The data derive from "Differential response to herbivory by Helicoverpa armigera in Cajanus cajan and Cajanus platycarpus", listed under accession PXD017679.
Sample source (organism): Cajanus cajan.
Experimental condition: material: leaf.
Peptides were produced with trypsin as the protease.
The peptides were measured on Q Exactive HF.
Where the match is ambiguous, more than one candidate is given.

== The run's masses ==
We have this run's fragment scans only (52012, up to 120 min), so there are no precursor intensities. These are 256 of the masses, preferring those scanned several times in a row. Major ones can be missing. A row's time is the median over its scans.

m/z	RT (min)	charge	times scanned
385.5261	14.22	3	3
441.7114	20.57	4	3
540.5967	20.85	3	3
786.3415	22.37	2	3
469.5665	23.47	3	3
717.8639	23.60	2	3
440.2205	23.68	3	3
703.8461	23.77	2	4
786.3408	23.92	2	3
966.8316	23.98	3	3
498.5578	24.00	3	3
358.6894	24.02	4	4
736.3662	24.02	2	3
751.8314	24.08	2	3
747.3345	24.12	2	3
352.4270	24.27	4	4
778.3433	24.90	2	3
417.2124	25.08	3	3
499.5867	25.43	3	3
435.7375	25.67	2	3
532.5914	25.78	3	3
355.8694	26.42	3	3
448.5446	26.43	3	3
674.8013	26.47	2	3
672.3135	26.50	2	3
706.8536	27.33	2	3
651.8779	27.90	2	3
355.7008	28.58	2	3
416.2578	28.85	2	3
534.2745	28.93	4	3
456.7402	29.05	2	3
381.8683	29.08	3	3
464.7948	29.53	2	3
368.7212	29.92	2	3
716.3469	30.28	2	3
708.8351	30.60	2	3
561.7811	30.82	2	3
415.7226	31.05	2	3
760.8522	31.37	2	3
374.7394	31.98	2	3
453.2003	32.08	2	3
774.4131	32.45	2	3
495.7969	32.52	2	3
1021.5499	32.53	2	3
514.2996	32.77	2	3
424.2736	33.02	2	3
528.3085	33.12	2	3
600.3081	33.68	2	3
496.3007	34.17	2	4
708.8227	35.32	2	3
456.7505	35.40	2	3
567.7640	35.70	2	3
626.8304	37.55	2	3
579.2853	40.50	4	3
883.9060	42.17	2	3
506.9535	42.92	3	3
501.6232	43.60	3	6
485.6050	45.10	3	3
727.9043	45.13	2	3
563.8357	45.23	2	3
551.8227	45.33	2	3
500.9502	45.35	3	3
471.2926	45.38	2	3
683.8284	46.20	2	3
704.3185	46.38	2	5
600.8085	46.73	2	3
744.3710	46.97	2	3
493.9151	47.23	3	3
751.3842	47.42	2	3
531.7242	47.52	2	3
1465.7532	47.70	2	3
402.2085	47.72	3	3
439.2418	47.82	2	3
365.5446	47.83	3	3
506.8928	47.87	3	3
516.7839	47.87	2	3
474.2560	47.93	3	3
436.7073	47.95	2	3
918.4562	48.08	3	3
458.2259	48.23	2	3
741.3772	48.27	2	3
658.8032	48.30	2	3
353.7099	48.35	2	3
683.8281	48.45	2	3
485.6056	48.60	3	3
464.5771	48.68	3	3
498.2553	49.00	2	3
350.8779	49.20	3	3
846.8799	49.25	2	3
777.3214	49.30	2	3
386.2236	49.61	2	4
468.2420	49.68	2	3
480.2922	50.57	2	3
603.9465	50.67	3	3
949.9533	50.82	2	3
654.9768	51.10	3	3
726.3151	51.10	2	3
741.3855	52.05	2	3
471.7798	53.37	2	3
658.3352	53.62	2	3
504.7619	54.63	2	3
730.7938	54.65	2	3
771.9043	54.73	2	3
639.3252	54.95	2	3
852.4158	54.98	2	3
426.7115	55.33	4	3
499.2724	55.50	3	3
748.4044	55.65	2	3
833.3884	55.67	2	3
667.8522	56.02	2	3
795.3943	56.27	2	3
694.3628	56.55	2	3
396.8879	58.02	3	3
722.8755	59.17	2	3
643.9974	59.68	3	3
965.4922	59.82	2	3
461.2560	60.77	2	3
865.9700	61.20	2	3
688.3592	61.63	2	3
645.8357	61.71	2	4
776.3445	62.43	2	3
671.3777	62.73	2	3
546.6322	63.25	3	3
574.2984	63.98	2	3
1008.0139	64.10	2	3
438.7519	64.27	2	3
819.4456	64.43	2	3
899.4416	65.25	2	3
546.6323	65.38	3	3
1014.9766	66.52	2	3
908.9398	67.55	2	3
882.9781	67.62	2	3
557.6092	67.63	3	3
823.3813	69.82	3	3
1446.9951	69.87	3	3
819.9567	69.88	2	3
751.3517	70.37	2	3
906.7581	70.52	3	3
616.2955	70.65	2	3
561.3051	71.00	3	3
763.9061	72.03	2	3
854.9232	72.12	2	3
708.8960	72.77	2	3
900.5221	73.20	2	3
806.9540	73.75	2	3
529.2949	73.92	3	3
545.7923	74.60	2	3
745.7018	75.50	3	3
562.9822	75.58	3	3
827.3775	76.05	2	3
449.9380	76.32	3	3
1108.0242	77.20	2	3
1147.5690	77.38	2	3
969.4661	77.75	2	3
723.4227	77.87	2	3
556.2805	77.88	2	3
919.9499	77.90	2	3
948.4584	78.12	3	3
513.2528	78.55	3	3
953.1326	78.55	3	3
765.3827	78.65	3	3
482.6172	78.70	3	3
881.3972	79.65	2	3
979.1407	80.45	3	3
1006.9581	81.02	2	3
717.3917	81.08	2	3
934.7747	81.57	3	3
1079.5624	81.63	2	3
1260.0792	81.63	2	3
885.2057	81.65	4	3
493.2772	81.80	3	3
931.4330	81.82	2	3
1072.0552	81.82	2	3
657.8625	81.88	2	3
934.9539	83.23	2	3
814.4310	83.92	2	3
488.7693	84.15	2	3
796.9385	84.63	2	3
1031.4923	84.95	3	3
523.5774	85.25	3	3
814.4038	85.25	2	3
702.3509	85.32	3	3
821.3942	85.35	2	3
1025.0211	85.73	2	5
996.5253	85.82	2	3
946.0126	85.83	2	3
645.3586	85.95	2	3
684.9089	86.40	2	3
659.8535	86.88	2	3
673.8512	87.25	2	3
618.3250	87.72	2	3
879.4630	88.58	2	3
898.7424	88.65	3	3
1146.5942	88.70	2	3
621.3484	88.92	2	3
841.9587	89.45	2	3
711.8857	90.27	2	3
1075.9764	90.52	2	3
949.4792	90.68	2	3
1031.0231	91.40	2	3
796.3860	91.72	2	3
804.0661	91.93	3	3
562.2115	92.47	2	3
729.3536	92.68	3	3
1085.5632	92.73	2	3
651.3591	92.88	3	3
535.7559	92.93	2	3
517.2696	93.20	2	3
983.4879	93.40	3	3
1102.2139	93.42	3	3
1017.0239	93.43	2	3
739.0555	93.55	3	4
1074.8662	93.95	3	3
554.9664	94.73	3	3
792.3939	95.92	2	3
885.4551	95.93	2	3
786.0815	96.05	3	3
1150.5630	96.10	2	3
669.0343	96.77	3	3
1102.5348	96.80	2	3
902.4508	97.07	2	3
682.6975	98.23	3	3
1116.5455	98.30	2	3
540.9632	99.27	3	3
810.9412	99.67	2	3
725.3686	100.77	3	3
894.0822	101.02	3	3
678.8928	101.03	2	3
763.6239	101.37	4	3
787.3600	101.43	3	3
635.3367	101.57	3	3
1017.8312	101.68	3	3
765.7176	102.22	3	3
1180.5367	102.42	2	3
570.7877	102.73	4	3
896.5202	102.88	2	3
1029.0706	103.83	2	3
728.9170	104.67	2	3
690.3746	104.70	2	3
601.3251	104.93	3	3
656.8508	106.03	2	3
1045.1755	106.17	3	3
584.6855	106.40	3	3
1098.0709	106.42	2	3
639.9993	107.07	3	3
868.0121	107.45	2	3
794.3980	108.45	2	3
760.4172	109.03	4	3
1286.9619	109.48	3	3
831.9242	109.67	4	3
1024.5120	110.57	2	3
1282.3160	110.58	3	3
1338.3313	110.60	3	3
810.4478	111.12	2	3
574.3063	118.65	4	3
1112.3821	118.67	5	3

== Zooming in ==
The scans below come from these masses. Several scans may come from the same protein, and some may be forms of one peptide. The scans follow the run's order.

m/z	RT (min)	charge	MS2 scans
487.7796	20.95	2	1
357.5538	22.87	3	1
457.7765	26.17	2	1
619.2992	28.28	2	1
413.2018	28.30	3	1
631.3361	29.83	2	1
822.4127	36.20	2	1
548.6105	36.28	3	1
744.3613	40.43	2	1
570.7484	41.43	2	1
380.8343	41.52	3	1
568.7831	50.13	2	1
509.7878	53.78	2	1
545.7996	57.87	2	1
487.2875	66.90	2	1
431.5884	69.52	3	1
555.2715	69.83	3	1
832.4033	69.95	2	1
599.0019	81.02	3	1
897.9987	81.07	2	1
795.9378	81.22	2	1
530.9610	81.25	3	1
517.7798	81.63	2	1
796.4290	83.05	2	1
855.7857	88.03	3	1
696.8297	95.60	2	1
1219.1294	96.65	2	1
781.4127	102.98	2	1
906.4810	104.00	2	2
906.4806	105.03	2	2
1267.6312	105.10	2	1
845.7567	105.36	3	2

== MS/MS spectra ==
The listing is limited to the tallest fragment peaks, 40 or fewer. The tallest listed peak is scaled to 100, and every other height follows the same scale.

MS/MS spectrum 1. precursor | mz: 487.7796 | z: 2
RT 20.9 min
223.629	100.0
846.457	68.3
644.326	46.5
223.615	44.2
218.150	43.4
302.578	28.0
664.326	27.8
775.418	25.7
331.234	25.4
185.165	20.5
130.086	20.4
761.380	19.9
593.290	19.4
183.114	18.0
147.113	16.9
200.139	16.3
Call: KAESEVLAK (confidence 99%)
From: NAD-dependent epimerase/dehydratase domain-containing protein (KK1_012722, A0A151THB4)
Assignments: y8 at 846.457; b6 at 644.326; y2 at 218.150; y7 at 775.418; y3 at 331.234; y1-NH3 at 130.086; b2-NH3 at 183.114; y1 at 147.113; b2 at 200.139

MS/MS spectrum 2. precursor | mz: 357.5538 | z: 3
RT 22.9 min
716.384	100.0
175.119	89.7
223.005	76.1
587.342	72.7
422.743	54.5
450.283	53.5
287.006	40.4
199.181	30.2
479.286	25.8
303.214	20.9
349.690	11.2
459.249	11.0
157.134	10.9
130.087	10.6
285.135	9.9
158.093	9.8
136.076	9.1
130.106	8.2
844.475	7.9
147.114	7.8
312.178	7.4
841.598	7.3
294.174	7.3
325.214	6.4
Call: LLKEHFKR (confidence 99%)
From: ATP citrate synthase (KK1_012432, A0A151TGI5)
Assignments: y5 at 716.384; y1 at 175.119; y4 at 587.342; y6 2+ at 422.743; y3 at 450.283; a2 at 199.181; y7 2+ at 479.286; y2 at 303.214; y5-H2O 2+ at 349.690; int. HF at 285.135; y1-NH3 at 158.093; y6 at 844.475; y4 2+ at 294.174

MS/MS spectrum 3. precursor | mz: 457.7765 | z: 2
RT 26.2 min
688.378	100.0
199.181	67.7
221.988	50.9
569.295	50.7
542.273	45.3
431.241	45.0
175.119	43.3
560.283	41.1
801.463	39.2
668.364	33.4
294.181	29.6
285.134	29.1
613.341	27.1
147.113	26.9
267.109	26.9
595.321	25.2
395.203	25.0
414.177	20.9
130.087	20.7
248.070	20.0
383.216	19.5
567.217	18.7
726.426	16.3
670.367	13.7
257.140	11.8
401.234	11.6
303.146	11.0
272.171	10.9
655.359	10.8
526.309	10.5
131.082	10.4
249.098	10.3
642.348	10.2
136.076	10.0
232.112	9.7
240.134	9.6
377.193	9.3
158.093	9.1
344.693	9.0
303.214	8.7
Against scan 2, the neutral mass is about 156.10 Da lighter. Shifted by that mass: that scan's y2 to 147.113 (y1 here), y3 to 294.181 (y2 here), y4 to 431.241 (y3 here), y5 to 560.283 (y4 here), y6 to 688.378 (y5 here).
Call: LLKEHFK (confidence 99%)
From: ATP citrate synthase (KK1_012432, A0A151TGI5)
Assignments: y5 at 688.378; a2 at 199.181; y4-H2O at 542.273; y3 at 431.241; y4 at 560.283; y6 at 801.463; y2 at 294.181; int. HF at 285.134; y1 at 147.113; int. EH at 267.109; int. KEH at 395.203; int. EHF at 414.177; y1-NH3 at 130.087; y5-H2O at 670.367; int. HF-CO at 257.140; y6 2+ at 401.234; int. EH-H2O at 249.098; int. KEH-H2O at 377.193; y5 2+ at 344.693

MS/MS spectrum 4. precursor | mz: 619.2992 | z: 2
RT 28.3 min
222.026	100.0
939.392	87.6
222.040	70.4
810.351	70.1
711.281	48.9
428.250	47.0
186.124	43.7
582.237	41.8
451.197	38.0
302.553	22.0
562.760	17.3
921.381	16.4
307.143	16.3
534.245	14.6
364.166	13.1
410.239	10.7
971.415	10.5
Call: LGKEVEMSGC(cam)K (confidence 99%)
From: ATP citrate synthase (KK1_012432, A0A151TGI5)
Assignments: y8 at 939.392; y7 at 810.351; y6 at 711.281; b4 at 428.250; int. GK at 186.124; y5 at 582.237; y4 at 451.197; y10 2+ at 562.760; y8-H2O at 921.381; y2 at 307.143; y9 2+ at 534.245; y3 at 364.166; b4-H2O at 410.239

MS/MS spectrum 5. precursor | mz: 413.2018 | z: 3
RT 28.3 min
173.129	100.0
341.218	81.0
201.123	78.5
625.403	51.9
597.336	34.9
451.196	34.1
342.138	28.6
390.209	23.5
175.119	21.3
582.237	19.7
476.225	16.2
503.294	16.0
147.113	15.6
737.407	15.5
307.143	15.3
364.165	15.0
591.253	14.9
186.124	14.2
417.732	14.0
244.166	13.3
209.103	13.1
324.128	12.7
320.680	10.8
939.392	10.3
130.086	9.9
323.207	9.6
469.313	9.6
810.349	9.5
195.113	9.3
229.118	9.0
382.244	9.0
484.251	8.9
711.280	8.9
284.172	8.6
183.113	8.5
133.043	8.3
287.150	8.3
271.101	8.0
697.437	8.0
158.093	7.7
The same neutral mass as scan 4, in a different charge state and at about the same time. Shared peaks include that scan's y2, y3, y4, y5, y6, y7 and y8.
Call: LGKEVEMSGC(cam)K (confidence 99%)
From: ATP citrate synthase (KK1_012432, A0A151TGI5)
Assignments: y4 at 451.196; y5 at 582.237; y1 at 147.113; y2 at 307.143; y3 at 364.165; y8 at 939.392; y1-NH3 at 130.086; y7 at 810.349; y6 at 711.280; C(cam) immonium at 133.043
Probably co-isolated: FRGDDKPPPHLGASR (4+), giving y1 at 175.119; y4 at 390.209; b4 at 476.225; y5 at 503.294; b5 at 591.253; y7 at 737.407

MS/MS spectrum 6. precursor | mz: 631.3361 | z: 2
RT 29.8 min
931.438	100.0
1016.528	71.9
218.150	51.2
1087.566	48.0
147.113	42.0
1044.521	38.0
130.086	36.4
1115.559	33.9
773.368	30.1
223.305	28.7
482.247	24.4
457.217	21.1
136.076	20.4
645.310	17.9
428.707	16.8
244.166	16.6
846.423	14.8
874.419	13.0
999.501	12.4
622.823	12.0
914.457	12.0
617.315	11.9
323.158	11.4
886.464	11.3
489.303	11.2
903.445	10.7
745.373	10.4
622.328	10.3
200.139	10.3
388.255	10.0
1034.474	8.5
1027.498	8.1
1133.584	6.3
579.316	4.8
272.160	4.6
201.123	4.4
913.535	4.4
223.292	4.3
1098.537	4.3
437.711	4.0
Call: RGGPNYQTGLAK (confidence 99%)
From: a variant or close relative of ATP citrate synthase (KK1_012432, A0A151TGI5)
Assignments: b9 at 931.438; a10 at 1016.528; y2 at 218.150; a11 at 1087.566; y1 at 147.113; b10 at 1044.521; y1-NH3 at 130.086; b11 at 1115.559; b7 at 773.368; b5 at 482.247; b9-H2O 2+ at 457.217; Y immonium at 136.076; b6 at 645.310; b8-H2O 2+ at 428.707; a8 at 846.423; b8 at 874.419; precursor-NH3 2+ at 622.823; a6 at 617.315; b6 2+ at 323.158; y5 at 489.303; a9 at 903.445; a7 at 745.373; precursor-H2O 2+ at 622.328; y2-H2O at 200.139; y4 at 388.255; b10-NH3 at 1027.498; int. TGL at 272.160; y2-NH3 at 201.123; b11-NH3 at 1098.537; b8 2+ at 437.711

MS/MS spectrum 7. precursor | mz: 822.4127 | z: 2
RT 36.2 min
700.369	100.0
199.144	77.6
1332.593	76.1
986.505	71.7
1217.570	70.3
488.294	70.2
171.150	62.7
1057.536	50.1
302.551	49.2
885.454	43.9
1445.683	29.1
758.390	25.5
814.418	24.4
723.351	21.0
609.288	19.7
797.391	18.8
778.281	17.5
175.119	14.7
Call: VVIDC(cam)ATANPDGQKR (confidence 99%)
From: ATP citrate synthase (KK1_012432, A0A151TGI5)
Assignments: y6 at 700.369; b2 at 199.144; y12 at 1332.593; y9 at 986.505; y11 at 1217.570; y4 at 488.294; a2 at 171.150; y10 at 1057.536; y8 at 885.454; y13 at 1445.683; y7 at 814.418; y13 2+ at 723.351; y11 2+ at 609.288; y7-NH3 at 797.391; y1 at 175.119

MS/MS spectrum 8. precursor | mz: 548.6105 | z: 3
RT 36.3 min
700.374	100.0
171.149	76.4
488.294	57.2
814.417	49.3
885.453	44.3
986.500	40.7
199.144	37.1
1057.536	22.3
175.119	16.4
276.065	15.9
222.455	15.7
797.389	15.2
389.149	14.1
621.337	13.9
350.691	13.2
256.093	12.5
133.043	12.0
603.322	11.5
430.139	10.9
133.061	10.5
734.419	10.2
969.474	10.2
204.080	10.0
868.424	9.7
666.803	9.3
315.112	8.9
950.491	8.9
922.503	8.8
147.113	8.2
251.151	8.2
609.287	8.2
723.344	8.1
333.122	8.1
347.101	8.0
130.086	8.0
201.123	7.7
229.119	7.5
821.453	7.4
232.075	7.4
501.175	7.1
Same neutral mass as scan 7, at another charge and at about the same time. Recurring here: scan 7's y4, y6, y7, y8, y9, y10, y11 2+ and y13 2+.
Call: VVIDC(cam)ATANPDGQKR (confidence 99%)
From: ATP citrate synthase (KK1_012432, A0A151TGI5)
Assignments: y6 at 700.374; a2 at 171.149; y4 at 488.294; y7 at 814.417; y8 at 885.453; y9 at 986.500; b2 at 199.144; y10 at 1057.536; y1 at 175.119; int. DC(cam) at 276.065; y7-NH3 at 797.389; int. IDC(cam) at 389.149; y6 2+ at 350.691; C(cam) immonium at 133.043; y5 at 603.322; y9-NH3 at 969.474; int. C(cam)A-CO at 204.080; y8-NH3 at 868.424; y12 2+ at 666.803; int. C(cam)AT-H2O at 315.112; y11 2+ at 609.287; y13 2+ at 723.344; int. C(cam)AT at 333.122; int. DC(cam)A at 347.101; int. ID-CO at 201.123; int. ID at 229.119; int. C(cam)A at 232.075

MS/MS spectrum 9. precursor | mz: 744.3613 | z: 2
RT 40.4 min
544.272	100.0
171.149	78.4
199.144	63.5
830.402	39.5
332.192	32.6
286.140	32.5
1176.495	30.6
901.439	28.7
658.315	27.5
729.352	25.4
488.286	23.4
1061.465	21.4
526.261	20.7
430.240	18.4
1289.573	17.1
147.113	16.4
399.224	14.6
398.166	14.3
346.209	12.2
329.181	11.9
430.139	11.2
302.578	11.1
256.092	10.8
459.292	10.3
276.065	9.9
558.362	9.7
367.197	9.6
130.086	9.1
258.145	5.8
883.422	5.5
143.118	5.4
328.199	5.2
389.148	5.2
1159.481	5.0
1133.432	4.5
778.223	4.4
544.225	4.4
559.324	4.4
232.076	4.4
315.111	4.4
Compared with scan 8, the neutral mass is about 156.10 Da lighter. The peaks in common include that scan's b2. Shifted by that mass: that scan's y4 to 332.192 (y3 here), y6 to 544.272 (y5 here), y8 to 729.352 (y7 here), y10 to 901.439 (y9 here).
Call: VVIDC(cam)ATANPDGQK (confidence 99%)
From: ATP citrate synthase (KK1_012432, A0A151TGI5)
Assignments: y5 at 544.272; a2 at 171.149; b2 at 199.144; b8 at 830.402; y3 at 332.192; y11 at 1176.495; y9 at 901.439; y7 at 729.352; y10 at 1061.465; y5-H2O at 526.261; y12 at 1289.573; y1 at 147.113; int. ANPD at 398.166; int. DC(cam) at 276.065; y1-NH3 at 130.086; y2-NH3 at 258.145; y9-H2O at 883.422; int. IDC(cam) at 389.148; int. C(cam)A at 232.076

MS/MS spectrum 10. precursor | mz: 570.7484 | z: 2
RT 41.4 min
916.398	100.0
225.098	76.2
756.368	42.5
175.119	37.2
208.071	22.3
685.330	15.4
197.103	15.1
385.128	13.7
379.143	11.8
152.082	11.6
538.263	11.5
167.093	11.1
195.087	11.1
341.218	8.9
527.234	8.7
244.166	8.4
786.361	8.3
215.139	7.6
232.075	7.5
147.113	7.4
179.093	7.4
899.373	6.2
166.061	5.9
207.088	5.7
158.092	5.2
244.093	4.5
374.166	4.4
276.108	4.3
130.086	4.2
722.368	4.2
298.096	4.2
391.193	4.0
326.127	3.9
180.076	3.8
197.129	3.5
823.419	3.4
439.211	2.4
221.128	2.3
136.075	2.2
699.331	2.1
Call: SHC(cam)AFFTDR (confidence 99%)
From: Peroxidase (KK1_040278, A0A151R770)
Assignments: y7 at 916.398; b2 at 225.098; y6 at 756.368; y1 at 175.119; y5 at 685.330; a2 at 197.103; b3 at 385.128; int. C(cam)AF at 379.143; y4 at 538.263; y8 2+ at 527.234; int. C(cam)A at 232.075; y7-NH3 at 899.373; b2-H2O at 207.088; y1-NH3 at 158.092; y3-NH3 at 374.166; int. HC(cam) at 298.096; y3 at 391.193

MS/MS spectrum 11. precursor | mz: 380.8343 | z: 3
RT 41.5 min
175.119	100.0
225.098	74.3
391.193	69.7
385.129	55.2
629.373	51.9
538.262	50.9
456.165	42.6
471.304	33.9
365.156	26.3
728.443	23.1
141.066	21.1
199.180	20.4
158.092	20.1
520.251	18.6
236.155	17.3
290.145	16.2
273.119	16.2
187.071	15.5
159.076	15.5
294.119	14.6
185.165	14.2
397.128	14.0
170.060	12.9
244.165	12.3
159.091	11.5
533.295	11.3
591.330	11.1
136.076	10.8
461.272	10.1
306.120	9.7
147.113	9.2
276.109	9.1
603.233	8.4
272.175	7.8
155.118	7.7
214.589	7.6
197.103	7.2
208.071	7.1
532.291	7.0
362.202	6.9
Same neutral mass as scan 10, at another charge and at about the same time. Recurring here: scan 10's b2, b3, y1, y3 and y4.
Call: SHC(cam)AFFTDR (confidence 99%)
From: Peroxidase (KK1_040278, A0A151R770)
Assignments: y1 at 175.119; b2 at 225.098; y3 at 391.193; b3 at 385.129; y4 at 538.262; b4 at 456.165; y1-NH3 at 158.092; y4-H2O at 520.251; y2 at 290.145; y2-NH3 at 273.119; b5 at 603.233; a2 at 197.103

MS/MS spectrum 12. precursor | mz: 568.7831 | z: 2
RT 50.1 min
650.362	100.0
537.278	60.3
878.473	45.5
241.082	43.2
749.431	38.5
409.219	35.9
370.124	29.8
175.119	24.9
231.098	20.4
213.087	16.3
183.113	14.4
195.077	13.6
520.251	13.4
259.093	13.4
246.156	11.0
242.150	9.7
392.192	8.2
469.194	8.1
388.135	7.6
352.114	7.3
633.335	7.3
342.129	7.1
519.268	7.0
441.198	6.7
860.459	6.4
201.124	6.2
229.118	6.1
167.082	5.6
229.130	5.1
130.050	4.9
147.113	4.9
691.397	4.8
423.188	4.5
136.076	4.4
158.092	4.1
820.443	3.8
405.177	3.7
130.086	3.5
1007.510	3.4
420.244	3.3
Call: EEEVLQYAR (confidence 99%)
From: ATP citrate synthase (KK1_012432, A0A151TGI5)
Assignments: y5 at 650.362; y4 at 537.278; y7 at 878.473; b2-H2O at 241.082; y6 at 749.431; y3 at 409.219; b3-H2O at 370.124; y1 at 175.119; a2 at 231.098; y4-NH3 at 520.251; b2 at 259.093; y2 at 246.156; int. LQ at 242.150; y3-NH3 at 392.192; b4-H2O at 469.194; b3 at 388.135; y5-NH3 at 633.335; y4-H2O at 519.268; y7-H2O at 860.459; int. EV-CO at 201.124; int. EV at 229.118; y2-NH3 at 229.130; Y immonium at 136.076; y1-NH3 at 158.092; y8 at 1007.510

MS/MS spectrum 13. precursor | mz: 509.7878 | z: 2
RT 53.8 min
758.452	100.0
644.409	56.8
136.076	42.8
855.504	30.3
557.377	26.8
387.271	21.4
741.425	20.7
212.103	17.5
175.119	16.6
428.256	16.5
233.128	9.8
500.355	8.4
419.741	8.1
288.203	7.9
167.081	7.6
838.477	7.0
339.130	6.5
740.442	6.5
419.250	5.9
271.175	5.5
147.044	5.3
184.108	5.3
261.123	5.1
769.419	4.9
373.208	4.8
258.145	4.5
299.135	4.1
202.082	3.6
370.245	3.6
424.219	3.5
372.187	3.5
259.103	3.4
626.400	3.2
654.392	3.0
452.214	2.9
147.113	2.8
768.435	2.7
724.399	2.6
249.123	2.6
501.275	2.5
Call: YPNSGIVLR (confidence 99%)
From: NAD-dependent epimerase/dehydratase domain-containing protein (KK1_012722, A0A151THB4)
Assignments: y7 at 758.452; y6 at 644.409; Y immonium at 136.076; y8 at 855.504; y5 at 557.377; y3 at 387.271; y7-NH3 at 741.425; int. PN at 212.103; y1 at 175.119; y8 2+ at 428.256; a2 at 233.128; y4 at 500.355; y8-NH3 2+ at 419.741; y2 at 288.203; y8-NH3 at 838.477; y7-H2O at 740.442; y8-H2O 2+ at 419.250; y2-NH3 at 271.175; int. PN-CO at 184.108; b2 at 261.123; int. SGI at 258.145; int. PNS at 299.135; int. NS at 202.082; y3-NH3 at 370.245; int. NSGI at 372.187; int. NSG at 259.103; y6-H2O at 626.400; precursor-NH3 2+ at 501.275

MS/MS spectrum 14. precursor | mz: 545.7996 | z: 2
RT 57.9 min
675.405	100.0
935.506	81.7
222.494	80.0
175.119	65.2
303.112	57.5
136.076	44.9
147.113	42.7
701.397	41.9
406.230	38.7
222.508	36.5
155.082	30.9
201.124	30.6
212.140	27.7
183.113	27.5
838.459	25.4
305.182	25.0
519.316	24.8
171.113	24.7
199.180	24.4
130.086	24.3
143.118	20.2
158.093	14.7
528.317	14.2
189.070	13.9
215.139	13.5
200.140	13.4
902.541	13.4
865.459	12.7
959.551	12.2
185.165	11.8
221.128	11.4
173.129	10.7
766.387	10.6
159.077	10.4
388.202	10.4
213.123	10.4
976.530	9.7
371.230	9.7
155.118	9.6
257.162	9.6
Call: MGNIGVLTGTK (confidence 99%)
From: Peroxidase (KK1_040278, A0A151R770)
Assignments: y7 at 675.405; b3 at 303.112; y1 at 147.113; y4 at 406.230; y3 at 305.182; y5 at 519.316; y1-NH3 at 130.086; b2 at 189.070; y9 at 902.541; y10 at 959.551; int. GVLT at 371.230

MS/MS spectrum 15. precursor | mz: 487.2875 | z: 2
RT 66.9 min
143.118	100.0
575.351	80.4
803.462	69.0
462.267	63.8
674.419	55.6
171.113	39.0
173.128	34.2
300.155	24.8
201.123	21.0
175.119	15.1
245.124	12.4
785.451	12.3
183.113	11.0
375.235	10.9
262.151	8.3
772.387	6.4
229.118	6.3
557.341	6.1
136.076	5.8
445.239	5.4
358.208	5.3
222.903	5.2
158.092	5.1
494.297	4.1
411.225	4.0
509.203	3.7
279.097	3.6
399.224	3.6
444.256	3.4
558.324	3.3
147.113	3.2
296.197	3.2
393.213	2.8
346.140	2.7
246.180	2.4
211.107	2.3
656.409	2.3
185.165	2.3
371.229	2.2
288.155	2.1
Call: GIEVISLSR (confidence 99%)
From: NAD-dependent epimerase/dehydratase domain-containing protein (KK1_012722, A0A151THB4)
Assignments: a2 at 143.118; y5 at 575.351; y7 at 803.462; y4 at 462.267; y6 at 674.419; b2 at 171.113; int. IS-CO at 173.128; b3 at 300.155; int. IS at 201.123; y1 at 175.119; y2-NH3 at 245.124; y7-H2O at 785.451; int. IS-H2O at 183.113; y3 at 375.235; y2 at 262.151; int. EV at 229.118; y5-H2O at 557.341; y4-NH3 at 445.239; y3-NH3 at 358.208; y1-NH3 at 158.092; b5-H2O at 494.297; b4 at 399.224; y4-H2O at 444.256; y5-NH3 at 558.324; int. EV-H2O at 211.107; y6-H2O at 656.409; a4 at 371.229; int. SLS at 288.155

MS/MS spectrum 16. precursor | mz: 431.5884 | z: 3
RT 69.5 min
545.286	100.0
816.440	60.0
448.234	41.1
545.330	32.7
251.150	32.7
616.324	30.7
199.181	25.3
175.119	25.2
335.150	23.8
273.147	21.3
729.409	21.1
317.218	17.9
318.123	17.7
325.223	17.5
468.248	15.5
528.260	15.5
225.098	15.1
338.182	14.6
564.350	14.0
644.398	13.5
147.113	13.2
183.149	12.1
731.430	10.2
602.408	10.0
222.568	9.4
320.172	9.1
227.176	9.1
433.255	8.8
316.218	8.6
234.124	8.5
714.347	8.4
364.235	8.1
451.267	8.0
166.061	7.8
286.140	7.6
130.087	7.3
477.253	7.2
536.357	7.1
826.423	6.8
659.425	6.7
Call: LLLHSIAPLC(cam)R (confidence 99%)
From: Cytidine deaminase (KK1_036879, A0A151RGW6)
Assignments: y4 at 545.286; y7 at 816.440; y3 at 448.234; int. LH at 251.150; y5 at 616.324; a2 at 199.181; y1 at 175.119; y2 at 335.150; y4 2+ at 273.147; y6 at 729.409; y2-NH3 at 318.123; y8-H2O 2+ at 468.248; y4-NH3 at 528.260; int. HS at 225.098; int. LHS at 338.182; b5 at 564.350; int. LHS-H2O at 320.172; b2 at 227.176; int. LLH at 364.235; int. LLHS at 451.267; y8 2+ at 477.253; a5 at 536.357; b6-H2O at 659.425

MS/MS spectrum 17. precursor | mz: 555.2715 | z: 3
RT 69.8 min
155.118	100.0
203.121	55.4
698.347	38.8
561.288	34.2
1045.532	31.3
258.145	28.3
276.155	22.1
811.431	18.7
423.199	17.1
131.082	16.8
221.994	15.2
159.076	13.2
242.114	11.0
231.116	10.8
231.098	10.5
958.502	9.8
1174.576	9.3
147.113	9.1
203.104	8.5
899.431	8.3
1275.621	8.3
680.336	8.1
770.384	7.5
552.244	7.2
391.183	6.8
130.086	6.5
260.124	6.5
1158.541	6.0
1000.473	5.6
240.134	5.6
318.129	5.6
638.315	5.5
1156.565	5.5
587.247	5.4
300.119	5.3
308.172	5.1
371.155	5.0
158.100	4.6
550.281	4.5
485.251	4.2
Call: VMSATESFIHGLDEK (confidence 99%)
From: ATP citrate synthase (KK1_012432, A0A151TGI5)
Assignments: a2 at 203.121; y6 at 698.347; y5 at 561.288; y9 at 1045.532; y2-H2O at 258.145; y2 at 276.155; y7 at 811.431; int. HGLD at 423.199; int. SA-CO at 131.082; int. SA at 159.076; int. SAT-H2O at 242.114; b2 at 231.116; int. TE at 231.098; y8 at 958.502; y10 at 1174.576; y1 at 147.113; int. TE-CO at 203.104; y11 at 1275.621; y6-H2O at 680.336; y3 at 391.183; y1-NH3 at 130.086; int. SAT at 260.124; int. TES at 318.129; y11 2+ at 638.315; y10-H2O at 1156.565; int. TES-H2O at 300.119; int. IHG at 308.172; int. SFIH at 485.251

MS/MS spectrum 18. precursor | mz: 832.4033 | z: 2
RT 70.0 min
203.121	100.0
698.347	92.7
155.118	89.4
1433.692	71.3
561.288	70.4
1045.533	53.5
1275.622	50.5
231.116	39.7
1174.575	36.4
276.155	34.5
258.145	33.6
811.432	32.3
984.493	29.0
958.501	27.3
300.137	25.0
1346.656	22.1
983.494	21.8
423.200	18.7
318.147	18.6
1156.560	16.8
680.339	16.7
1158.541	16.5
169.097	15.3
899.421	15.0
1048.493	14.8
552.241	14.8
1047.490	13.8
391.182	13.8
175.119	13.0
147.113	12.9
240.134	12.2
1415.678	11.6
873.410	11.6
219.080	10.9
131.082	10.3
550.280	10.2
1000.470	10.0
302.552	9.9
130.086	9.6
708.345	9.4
Same neutral mass as scan 17, in a different charge state and at about the same time. Recurring here: that scan's y3, y5, y6, y7, y8, y9, y10 and y11.
Call: VMSATESFIHGLDEK (confidence 99%)
From: ATP citrate synthase (KK1_012432, A0A151TGI5)
Assignments: a2 at 203.121; y6 at 698.347; y13 at 1433.692; y5 at 561.288; y9 at 1045.533; y11 at 1275.622; b2 at 231.116; y10 at 1174.575; y2 at 276.155; y2-H2O at 258.145; y7 at 811.432; y8 at 958.501; b3-H2O at 300.137; y12 at 1346.656; int. HGLD at 423.200; b3 at 318.147; y10-H2O at 1156.560; y6-H2O at 680.339; y3 at 391.182; y1 at 147.113; y13-H2O at 1415.678; int. MS at 219.080; y1-NH3 at 130.086; y13-H2O 2+ at 708.345

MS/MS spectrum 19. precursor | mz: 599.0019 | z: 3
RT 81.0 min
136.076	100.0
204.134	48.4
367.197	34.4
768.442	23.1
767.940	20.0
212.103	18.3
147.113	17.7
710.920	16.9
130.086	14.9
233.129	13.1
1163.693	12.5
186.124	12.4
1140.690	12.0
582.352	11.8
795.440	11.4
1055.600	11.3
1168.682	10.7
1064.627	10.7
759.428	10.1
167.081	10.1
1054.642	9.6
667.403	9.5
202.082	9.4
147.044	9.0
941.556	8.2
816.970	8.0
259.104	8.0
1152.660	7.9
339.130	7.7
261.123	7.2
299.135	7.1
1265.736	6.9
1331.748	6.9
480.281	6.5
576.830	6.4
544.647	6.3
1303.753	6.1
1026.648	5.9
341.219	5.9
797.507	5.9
Call: YPNSGIVLR(me)PGFIYGK (confidence 30%)
From: NAD-dependent epimerase/dehydratase domain-containing protein (KK1_012722, A0A151THB4), if the peptide is right
Assignments: Y immonium at 136.076; y2 at 204.134; y3 at 367.197; y14 2+ iso1 at 768.442; y14 2+ at 767.940; int. PN at 212.103; y1 at 147.113; y13 2+ at 710.920; y1-NH3 at 130.086; a2 at 233.129; y10 at 1163.693; y2-H2O at 186.124; y10 2+ at 582.352; y9 at 1064.627; y14-NH3 2+ at 759.428; y12 2+ at 667.403; int. NS at 202.082; int. NSG at 259.104; b2 at 261.123; int. PNS at 299.135; y4 at 480.281; y15 3+ at 544.647

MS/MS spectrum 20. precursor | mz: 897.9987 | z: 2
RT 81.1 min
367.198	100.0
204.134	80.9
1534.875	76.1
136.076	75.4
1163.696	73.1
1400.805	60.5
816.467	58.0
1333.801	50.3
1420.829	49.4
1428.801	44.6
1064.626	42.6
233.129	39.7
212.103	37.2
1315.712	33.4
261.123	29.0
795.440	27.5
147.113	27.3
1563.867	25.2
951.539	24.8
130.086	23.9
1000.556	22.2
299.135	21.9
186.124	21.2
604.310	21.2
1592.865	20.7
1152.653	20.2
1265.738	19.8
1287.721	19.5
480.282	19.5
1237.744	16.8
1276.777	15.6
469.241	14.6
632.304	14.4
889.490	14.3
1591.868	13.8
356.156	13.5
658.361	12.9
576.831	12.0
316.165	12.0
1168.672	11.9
Call: no confident match

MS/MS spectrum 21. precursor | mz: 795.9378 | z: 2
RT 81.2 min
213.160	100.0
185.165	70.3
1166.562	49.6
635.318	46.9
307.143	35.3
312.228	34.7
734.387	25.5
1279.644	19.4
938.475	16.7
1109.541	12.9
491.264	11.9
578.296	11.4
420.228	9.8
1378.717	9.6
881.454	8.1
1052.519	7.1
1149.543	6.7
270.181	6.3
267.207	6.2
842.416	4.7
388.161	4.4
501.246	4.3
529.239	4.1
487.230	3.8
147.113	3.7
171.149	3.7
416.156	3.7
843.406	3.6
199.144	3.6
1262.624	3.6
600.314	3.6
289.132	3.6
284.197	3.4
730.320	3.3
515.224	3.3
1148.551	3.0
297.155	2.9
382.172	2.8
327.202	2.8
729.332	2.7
Call: IVVLGGNGFVGSAIC(cam)K (confidence 99%)
From: NAD-dependent epimerase/dehydratase domain-containing protein (KK1_012722, A0A151THB4)
Assignments: b2 at 213.160; a2 at 185.165; y12 at 1166.562; y6 at 635.318; y2 at 307.143; b3 at 312.228; y7 at 734.387; y13 at 1279.644; y9 at 938.475; y11 at 1109.541; y4 at 491.264; y5 at 578.296; y3 at 420.228; y14 at 1378.717; y8 at 881.454; y10 at 1052.519; y12-NH3 at 1149.543; int. VLG at 270.181; y1 at 147.113; int. VV-CO at 171.149; int. VV at 199.144; y13-NH3 at 1262.624; y2-H2O at 289.132; y12-H2O at 1148.551; int. VLGG at 327.202

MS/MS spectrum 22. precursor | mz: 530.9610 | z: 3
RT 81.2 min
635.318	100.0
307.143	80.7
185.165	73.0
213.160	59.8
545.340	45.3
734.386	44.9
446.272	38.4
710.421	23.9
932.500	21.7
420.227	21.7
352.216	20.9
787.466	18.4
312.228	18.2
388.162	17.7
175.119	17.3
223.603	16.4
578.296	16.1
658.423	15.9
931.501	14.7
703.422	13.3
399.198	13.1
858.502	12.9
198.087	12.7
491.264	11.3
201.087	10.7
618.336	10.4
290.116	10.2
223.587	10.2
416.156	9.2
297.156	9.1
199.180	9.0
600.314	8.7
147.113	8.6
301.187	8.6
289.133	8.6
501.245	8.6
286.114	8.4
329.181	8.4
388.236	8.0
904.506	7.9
The same neutral mass as scan 21, in a different charge state and at about the same time. Recurring here: that scan's b3, y1, y2, y3, y4, y5, y6 and y7.
Call: IVVLGGNGFVGSAIC(cam)K (confidence 99%)
From: NAD-dependent epimerase/dehydratase domain-containing protein (KK1_012722, A0A151THB4)
Assignments: y6 at 635.318; y2 at 307.143; a2 at 185.165; b2 at 213.160; y7 at 734.386; b8 at 710.421; y3 at 420.227; b3 at 312.228; y5 at 578.296; y4 at 491.264; y2-NH3 at 290.116; y1 at 147.113; y2-H2O at 289.133; int. GGNG at 286.114; int. GSAI at 329.181

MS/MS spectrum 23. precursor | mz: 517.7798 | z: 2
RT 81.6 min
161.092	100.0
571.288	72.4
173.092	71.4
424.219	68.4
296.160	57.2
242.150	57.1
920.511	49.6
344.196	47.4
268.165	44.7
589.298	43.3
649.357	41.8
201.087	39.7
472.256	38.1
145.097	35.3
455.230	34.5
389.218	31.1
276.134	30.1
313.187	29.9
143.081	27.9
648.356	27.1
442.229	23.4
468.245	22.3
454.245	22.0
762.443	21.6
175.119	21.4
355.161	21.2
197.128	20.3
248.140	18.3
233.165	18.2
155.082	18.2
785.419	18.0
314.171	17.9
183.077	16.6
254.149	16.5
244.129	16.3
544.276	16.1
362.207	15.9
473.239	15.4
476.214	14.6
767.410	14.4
Call: EAIQFITAAA (confidence 90%)
From: ATP citrate synthase (KK1_012432, A0A151TGI5)
Assignments: y2 at 161.092; b5-H2O at 571.288; a2 at 173.092; b4-H2O at 424.219; b3-H2O at 296.160; int. IQ at 242.150; int. FIT-H2O at 344.196; b5 at 589.298; b2 at 201.087; int. IQF at 389.218; int. QF at 276.134; int. AIQ at 313.187; y2-H2O at 143.081; b4 at 442.229; int. QF-CO at 248.140; b7-H2O at 785.419; b3 at 314.171; b2-H2O at 183.077; int. TAA at 244.129; int. FIT at 362.207

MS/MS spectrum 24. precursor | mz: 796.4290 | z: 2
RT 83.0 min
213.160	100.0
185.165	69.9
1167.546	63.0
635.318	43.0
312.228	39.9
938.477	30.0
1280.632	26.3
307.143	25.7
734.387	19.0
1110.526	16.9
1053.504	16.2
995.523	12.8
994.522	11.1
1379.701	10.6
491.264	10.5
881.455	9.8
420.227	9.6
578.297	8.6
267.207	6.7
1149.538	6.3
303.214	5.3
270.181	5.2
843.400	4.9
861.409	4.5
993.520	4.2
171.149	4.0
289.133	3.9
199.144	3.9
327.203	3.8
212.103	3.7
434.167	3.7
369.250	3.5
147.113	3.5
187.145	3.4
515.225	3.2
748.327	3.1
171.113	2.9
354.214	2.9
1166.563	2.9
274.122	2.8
Against scan 22, the neutral mass is about 0.98 Da heavier. Recurring here: scan 22's b3, y1, y2, y3, y4, y5, y6 and y7.
Call: IVVLGGN(deam)GFVGSAIC(cam)K (confidence 99%)
From: NAD-dependent epimerase/dehydratase domain-containing protein (KK1_012722, A0A151THB4)
Assignments: b2 at 213.160; a2 at 185.165; y12 at 1167.546; y6 at 635.318; b3 at 312.228; y9 at 938.477; y13 at 1280.632; y2 at 307.143; y7 at 734.387; y11 at 1110.526; y10 at 1053.504; y14 at 1379.701; y4 at 491.264; y8 at 881.455; y3 at 420.227; y5 at 578.297; y12-H2O at 1149.538; int. VLG at 270.181; int. VV-CO at 171.149; y2-H2O at 289.133; int. VV at 199.144; int. VLGG at 327.203; int. VVLG at 369.250; y1 at 147.113; int. LG at 171.113; int. IC(cam) at 274.122

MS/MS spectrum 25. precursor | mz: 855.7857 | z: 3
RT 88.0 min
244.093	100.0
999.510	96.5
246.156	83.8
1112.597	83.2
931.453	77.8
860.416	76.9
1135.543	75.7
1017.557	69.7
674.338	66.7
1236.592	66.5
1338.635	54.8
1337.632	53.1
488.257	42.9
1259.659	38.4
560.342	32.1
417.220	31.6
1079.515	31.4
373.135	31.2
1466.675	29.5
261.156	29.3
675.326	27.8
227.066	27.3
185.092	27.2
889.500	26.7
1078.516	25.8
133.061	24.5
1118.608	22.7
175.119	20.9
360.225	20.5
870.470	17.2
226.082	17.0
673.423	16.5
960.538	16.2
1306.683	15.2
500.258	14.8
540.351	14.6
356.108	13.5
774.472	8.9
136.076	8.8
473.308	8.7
Call: KGLLQSDQELFSTTGADTISIVNK (confidence 99%)
From: Peroxidase (KK1_040278, A0A151R770)
Assignments: int. GAD at 244.093; b9 at 999.510; b10 at 1112.597; y10 at 1017.557; b11 at 1259.659; y5 at 560.342; int. DQE at 373.135; y2 at 261.156; y8 at 889.500; y11 at 1118.608; y3 at 360.225; b8 at 870.470; y6 at 673.423; y9 at 960.538; y13 at 1306.683; b9 2+ at 500.258; b5 at 540.351; y7 at 774.472; y4 at 473.308

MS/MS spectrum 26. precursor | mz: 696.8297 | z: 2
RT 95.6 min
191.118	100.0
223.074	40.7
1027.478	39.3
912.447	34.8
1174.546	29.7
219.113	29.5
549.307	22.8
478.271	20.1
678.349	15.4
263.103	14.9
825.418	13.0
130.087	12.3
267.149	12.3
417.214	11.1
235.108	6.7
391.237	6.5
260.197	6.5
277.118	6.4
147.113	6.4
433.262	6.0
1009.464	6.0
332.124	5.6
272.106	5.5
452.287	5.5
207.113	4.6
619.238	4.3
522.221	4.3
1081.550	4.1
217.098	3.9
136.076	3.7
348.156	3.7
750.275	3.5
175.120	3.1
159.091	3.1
Call: AFFDSFEASMIK (confidence 99%)
From: Peroxidase (KK1_040278, A0A151R770)
Assignments: a2 at 191.118; y9 at 1027.478; y8 at 912.447; y10 at 1174.546; b2 at 219.113; y5 at 549.307; y4 at 478.271; y6 at 678.349; int. FD at 263.103; y7 at 825.418; y1-NH3 at 130.087; int. SF at 235.108; y3 at 391.237; y2 at 260.197; int. FE at 277.118; y1 at 147.113; y9-H2O at 1009.464; int. SF-CO at 207.113; int. SF-H2O at 217.098; int. FEA at 348.156

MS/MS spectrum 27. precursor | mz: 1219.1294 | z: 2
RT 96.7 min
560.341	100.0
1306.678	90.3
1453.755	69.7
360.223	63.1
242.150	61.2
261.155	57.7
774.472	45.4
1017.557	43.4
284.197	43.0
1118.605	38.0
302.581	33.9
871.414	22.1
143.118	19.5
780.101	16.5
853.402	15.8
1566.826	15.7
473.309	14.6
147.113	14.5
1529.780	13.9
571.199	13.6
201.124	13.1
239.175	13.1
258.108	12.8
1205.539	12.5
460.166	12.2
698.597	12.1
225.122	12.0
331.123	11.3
Relative to scan 25, this peptide measures about 128.09 Da lighter. Shared peaks include that scan's y2, y3, y4, y5, y7, y10, y11 and y13. Moved by the same mass: that scan's b9 to 871.414 (b8 here).
Call: GLLQSDQELFSTTGADTISIVNK (confidence 99%)
From: Peroxidase (KK1_040278, A0A151R770)
Assignments: y5 at 560.341; y13 at 1306.678; y14 at 1453.755; y3 at 360.223; int. LQ at 242.150; y2 at 261.155; y7 at 774.472; y10 at 1017.557; b3 at 284.197; y11 at 1118.605; b8 at 871.414; a2 at 143.118; b8-H2O at 853.402; y15 at 1566.826; y4 at 473.309; y1 at 147.113; int. IS at 201.124; int. QE at 258.108; int. SDQE at 460.166; int. QSD at 331.123

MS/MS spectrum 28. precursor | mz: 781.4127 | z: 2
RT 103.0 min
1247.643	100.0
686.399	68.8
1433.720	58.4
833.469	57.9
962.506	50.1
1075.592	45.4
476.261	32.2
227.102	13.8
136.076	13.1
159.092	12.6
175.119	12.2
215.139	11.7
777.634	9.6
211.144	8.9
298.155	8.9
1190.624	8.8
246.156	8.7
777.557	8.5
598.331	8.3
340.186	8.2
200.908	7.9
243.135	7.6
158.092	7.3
Call: KWGDIEFPLPFGR (confidence 99%)
From: ATP citrate synthase (KK1_012432, A0A151TGI5)
Assignments: y11 at 1247.643; y6 at 686.399; y12 at 1433.720; y7 at 833.469; y8 at 962.506; y9 at 1075.592; y4 at 476.261; W immonium at 159.092; y1 at 175.119; int. IE-CO at 215.139; int. PL at 211.144; b2-NH3 at 298.155; y10 at 1190.624; int. IE at 243.135; y1-NH3 at 158.092

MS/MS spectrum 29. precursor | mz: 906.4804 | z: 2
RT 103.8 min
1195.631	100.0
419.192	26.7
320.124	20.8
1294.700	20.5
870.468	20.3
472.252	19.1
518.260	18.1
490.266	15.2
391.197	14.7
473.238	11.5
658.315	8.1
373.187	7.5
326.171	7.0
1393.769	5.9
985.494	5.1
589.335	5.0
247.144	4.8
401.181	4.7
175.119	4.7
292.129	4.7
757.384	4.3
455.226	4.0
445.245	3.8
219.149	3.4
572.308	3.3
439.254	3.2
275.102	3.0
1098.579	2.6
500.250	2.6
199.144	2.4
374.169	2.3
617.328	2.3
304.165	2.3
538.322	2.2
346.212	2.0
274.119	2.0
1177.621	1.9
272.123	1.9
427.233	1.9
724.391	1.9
Call: DRFVVPLDLVGEPAER (confidence 90%)
From: NAD-dependent epimerase/dehydratase domain-containing protein (KK1_012722, A0A151THB4)
Assignments: y11 at 1195.631; y12 at 1294.700; y8 at 870.468; y4 at 472.252; y6 at 658.315; int. PLD at 326.171; y13 at 1393.769; y9 at 985.494; int. FV at 247.144; y1 at 175.119; y7 at 757.384; y4-NH3 at 455.226; int. FV-CO at 219.149; int. PLDL at 439.254; y10 at 1098.579; int. VV at 199.144; y2 at 304.165; int. PLDLV at 538.322; int. FVV at 346.212; y11-H2O at 1177.621

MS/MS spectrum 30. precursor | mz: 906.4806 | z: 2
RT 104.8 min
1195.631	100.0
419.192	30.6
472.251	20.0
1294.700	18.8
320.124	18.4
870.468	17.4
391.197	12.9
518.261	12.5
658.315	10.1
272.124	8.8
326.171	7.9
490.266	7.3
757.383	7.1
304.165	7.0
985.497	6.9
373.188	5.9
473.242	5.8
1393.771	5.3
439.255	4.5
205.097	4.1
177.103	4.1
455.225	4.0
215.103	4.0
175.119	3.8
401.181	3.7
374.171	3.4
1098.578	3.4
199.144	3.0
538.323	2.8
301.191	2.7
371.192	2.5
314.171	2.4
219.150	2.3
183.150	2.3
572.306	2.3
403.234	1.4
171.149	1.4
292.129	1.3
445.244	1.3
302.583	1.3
The same precursor as scan 29. Recurring here: scan 29's y6, y7, y8, y9, y10, y11, y12 and y13.
Call: DRFVVPLDLVGEPAER (confidence 90%)
From: NAD-dependent epimerase/dehydratase domain-containing protein (KK1_012722, A0A151THB4)
Assignments: y11 at 1195.631; y4 at 472.251; y12 at 1294.700; y8 at 870.468; y6 at 658.315; int. PLD at 326.171; y7 at 757.383; y2 at 304.165; y9 at 985.497; y13 at 1393.771; int. PLDL at 439.255; y4-NH3 at 455.225; y1 at 175.119; y10 at 1098.578; int. VV at 199.144; int. PLDLV at 538.323; int. VV-CO at 171.149

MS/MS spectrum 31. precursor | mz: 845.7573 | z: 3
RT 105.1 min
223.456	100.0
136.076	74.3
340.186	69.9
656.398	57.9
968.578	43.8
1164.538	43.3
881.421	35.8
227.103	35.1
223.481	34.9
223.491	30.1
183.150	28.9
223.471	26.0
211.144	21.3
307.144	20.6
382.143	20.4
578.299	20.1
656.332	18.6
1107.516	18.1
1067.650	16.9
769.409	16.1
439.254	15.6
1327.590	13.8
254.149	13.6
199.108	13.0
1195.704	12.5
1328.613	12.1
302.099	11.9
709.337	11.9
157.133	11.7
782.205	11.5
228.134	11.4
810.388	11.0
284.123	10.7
Call: ALGDEIGIPIEVYGPEATMTGIC(cam)K as its M+1 isotope (confidence 90%)
From: ATP citrate synthase (KK1_012432, A0A151TGI5)
Assignments: Y immonium at 136.076; int. PIE at 340.186; y11 at 1164.538; y8 at 881.421; y2 at 307.144; y5 at 578.299; y10 at 1107.516; b8 at 769.409; int. PIEV at 439.254; y12 at 1327.590; int. GDE at 302.099; y6 at 709.337; a2 at 157.133; y7 at 810.388; int. GPE at 284.123

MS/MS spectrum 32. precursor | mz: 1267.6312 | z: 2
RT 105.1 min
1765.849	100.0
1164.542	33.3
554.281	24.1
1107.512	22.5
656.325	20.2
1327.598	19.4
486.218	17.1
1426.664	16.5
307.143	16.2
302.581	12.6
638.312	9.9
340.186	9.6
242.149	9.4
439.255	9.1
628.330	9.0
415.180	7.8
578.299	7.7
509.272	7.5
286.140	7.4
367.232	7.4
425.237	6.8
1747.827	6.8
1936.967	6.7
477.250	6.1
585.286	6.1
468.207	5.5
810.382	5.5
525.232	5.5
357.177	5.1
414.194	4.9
Call: ALGDEIGIPIEVYGPEATMTGIC(cam)K (confidence 99%)
From: ATP citrate synthase (KK1_012432, A0A151TGI5)
Assignments: y16 at 1765.849; y11 at 1164.542; y10 at 1107.512; b7 at 656.325; y12 at 1327.598; b5 at 486.218; y13 at 1426.664; y2 at 307.143; b7-H2O at 638.312; int. PIE at 340.186; b3 at 242.149; int. PIEV at 439.255; a7 at 628.330; int. LGDE at 415.180; y5 at 578.299; int. LGD at 286.140; y16-H2O at 1747.827; y4 at 477.250; b5-H2O at 468.207; y7 at 810.382; b4 at 357.177

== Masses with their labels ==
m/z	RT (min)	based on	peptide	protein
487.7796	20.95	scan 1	KAESEVLAK	NAD-dependent epimerase/dehydratase domain-containing protein (A0A151THB4)
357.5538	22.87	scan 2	LLKEHFKR	ATP citrate synthase (A0A151TGI5)
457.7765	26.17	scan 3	LLKEHFK	ATP citrate synthase (A0A151TGI5)
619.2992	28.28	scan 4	LGKEVEMSGC(cam)K	ATP citrate synthase (A0A151TGI5)
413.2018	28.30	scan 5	LGKEVEMSGC(cam)K	ATP citrate synthase (A0A151TGI5)
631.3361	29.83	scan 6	RGGPNYQTGLAK	a variant or close relative of ATP citrate synthase (A0A151TGI5)
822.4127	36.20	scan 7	VVIDC(cam)ATANPDGQKR	ATP citrate synthase (A0A151TGI5)
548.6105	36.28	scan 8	VVIDC(cam)ATANPDGQKR	ATP citrate synthase (A0A151TGI5)
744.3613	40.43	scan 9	VVIDC(cam)ATANPDGQK	ATP citrate synthase (A0A151TGI5)
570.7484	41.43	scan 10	SHC(cam)AFFTDR	Peroxidase (A0A151R770)
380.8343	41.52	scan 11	SHC(cam)AFFTDR	Peroxidase (A0A151R770)
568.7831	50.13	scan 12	EEEVLQYAR	ATP citrate synthase (A0A151TGI5)
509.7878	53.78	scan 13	YPNSGIVLR	NAD-dependent epimerase/dehydratase domain-containing protein (A0A151THB4)
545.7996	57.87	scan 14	MGNIGVLTGTK	Peroxidase (A0A151R770)
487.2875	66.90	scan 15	GIEVISLSR	NAD-dependent epimerase/dehydratase domain-containing protein (A0A151THB4)
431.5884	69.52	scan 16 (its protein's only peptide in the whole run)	LLLHSIAPLC(cam)R	Cytidine deaminase (A0A151RGW6) (rests on one peptide)
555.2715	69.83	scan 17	VMSATESFIHGLDEK	ATP citrate synthase (A0A151TGI5)
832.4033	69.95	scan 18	VMSATESFIHGLDEK	ATP citrate synthase (A0A151TGI5)
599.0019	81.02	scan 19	YPNSGIVLR(me)PGFIYGK (only a guess)	NAD-dependent epimerase/dehydratase domain-containing protein (A0A151THB4), if the peptide is right
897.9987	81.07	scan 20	no label	-
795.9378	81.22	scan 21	IVVLGGNGFVGSAIC(cam)K	NAD-dependent epimerase/dehydratase domain-containing protein (A0A151THB4)
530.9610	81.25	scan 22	IVVLGGNGFVGSAIC(cam)K	NAD-dependent epimerase/dehydratase domain-containing protein (A0A151THB4)
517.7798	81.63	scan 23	EAIQFITAAA	ATP citrate synthase (A0A151TGI5)
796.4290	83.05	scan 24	IVVLGGN(deam)GFVGSAIC(cam)K	NAD-dependent epimerase/dehydratase domain-containing protein (A0A151THB4)
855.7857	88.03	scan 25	KGLLQSDQELFSTTGADTISIVNK	Peroxidase (A0A151R770)
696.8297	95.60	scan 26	AFFDSFEASMIK	Peroxidase (A0A151R770)
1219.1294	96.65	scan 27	GLLQSDQELFSTTGADTISIVNK	Peroxidase (A0A151R770)
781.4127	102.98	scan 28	KWGDIEFPLPFGR	ATP citrate synthase (A0A151TGI5)
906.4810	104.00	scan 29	DRFVVPLDLVGEPAER	NAD-dependent epimerase/dehydratase domain-containing protein (A0A151THB4)
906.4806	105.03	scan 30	DRFVVPLDLVGEPAER	NAD-dependent epimerase/dehydratase domain-containing protein (A0A151THB4)
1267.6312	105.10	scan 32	ALGDEIGIPIEVYGPEATMTGIC(cam)K	ATP citrate synthase (A0A151TGI5)
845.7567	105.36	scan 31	ALGDEIGIPIEVYGPEATMTGIC(cam)K as its M+1 isotope	ATP citrate synthase (A0A151TGI5)

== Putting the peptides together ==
- Scans 1, 13, 15, 21, 22, 24, 29 and 30: 5 peptides of NAD-dependent epimerase/dehydratase domain-containing protein (KK1_012722, A0A151THB4). These scans cover residues 70-85, 91-99, 202-219 and 230-245 of its 307 residues. Scan 19 may belong here too.
- Scans 2, 3, 4, 5, 6, 7, 8, 9, 12, 17, 18, 23, 28, 31 and 32: 11 peptides of ATP citrate synthase (KK1_012432, A0A151TGI5) or of its close relatives.
- Scans 10, 11, 14, 25, 26 and 27: 5 peptides of Peroxidase (KK1_040278, A0A151R770). These scans cover residues 130-138, 195-218 and 225-247 of its 283 residues.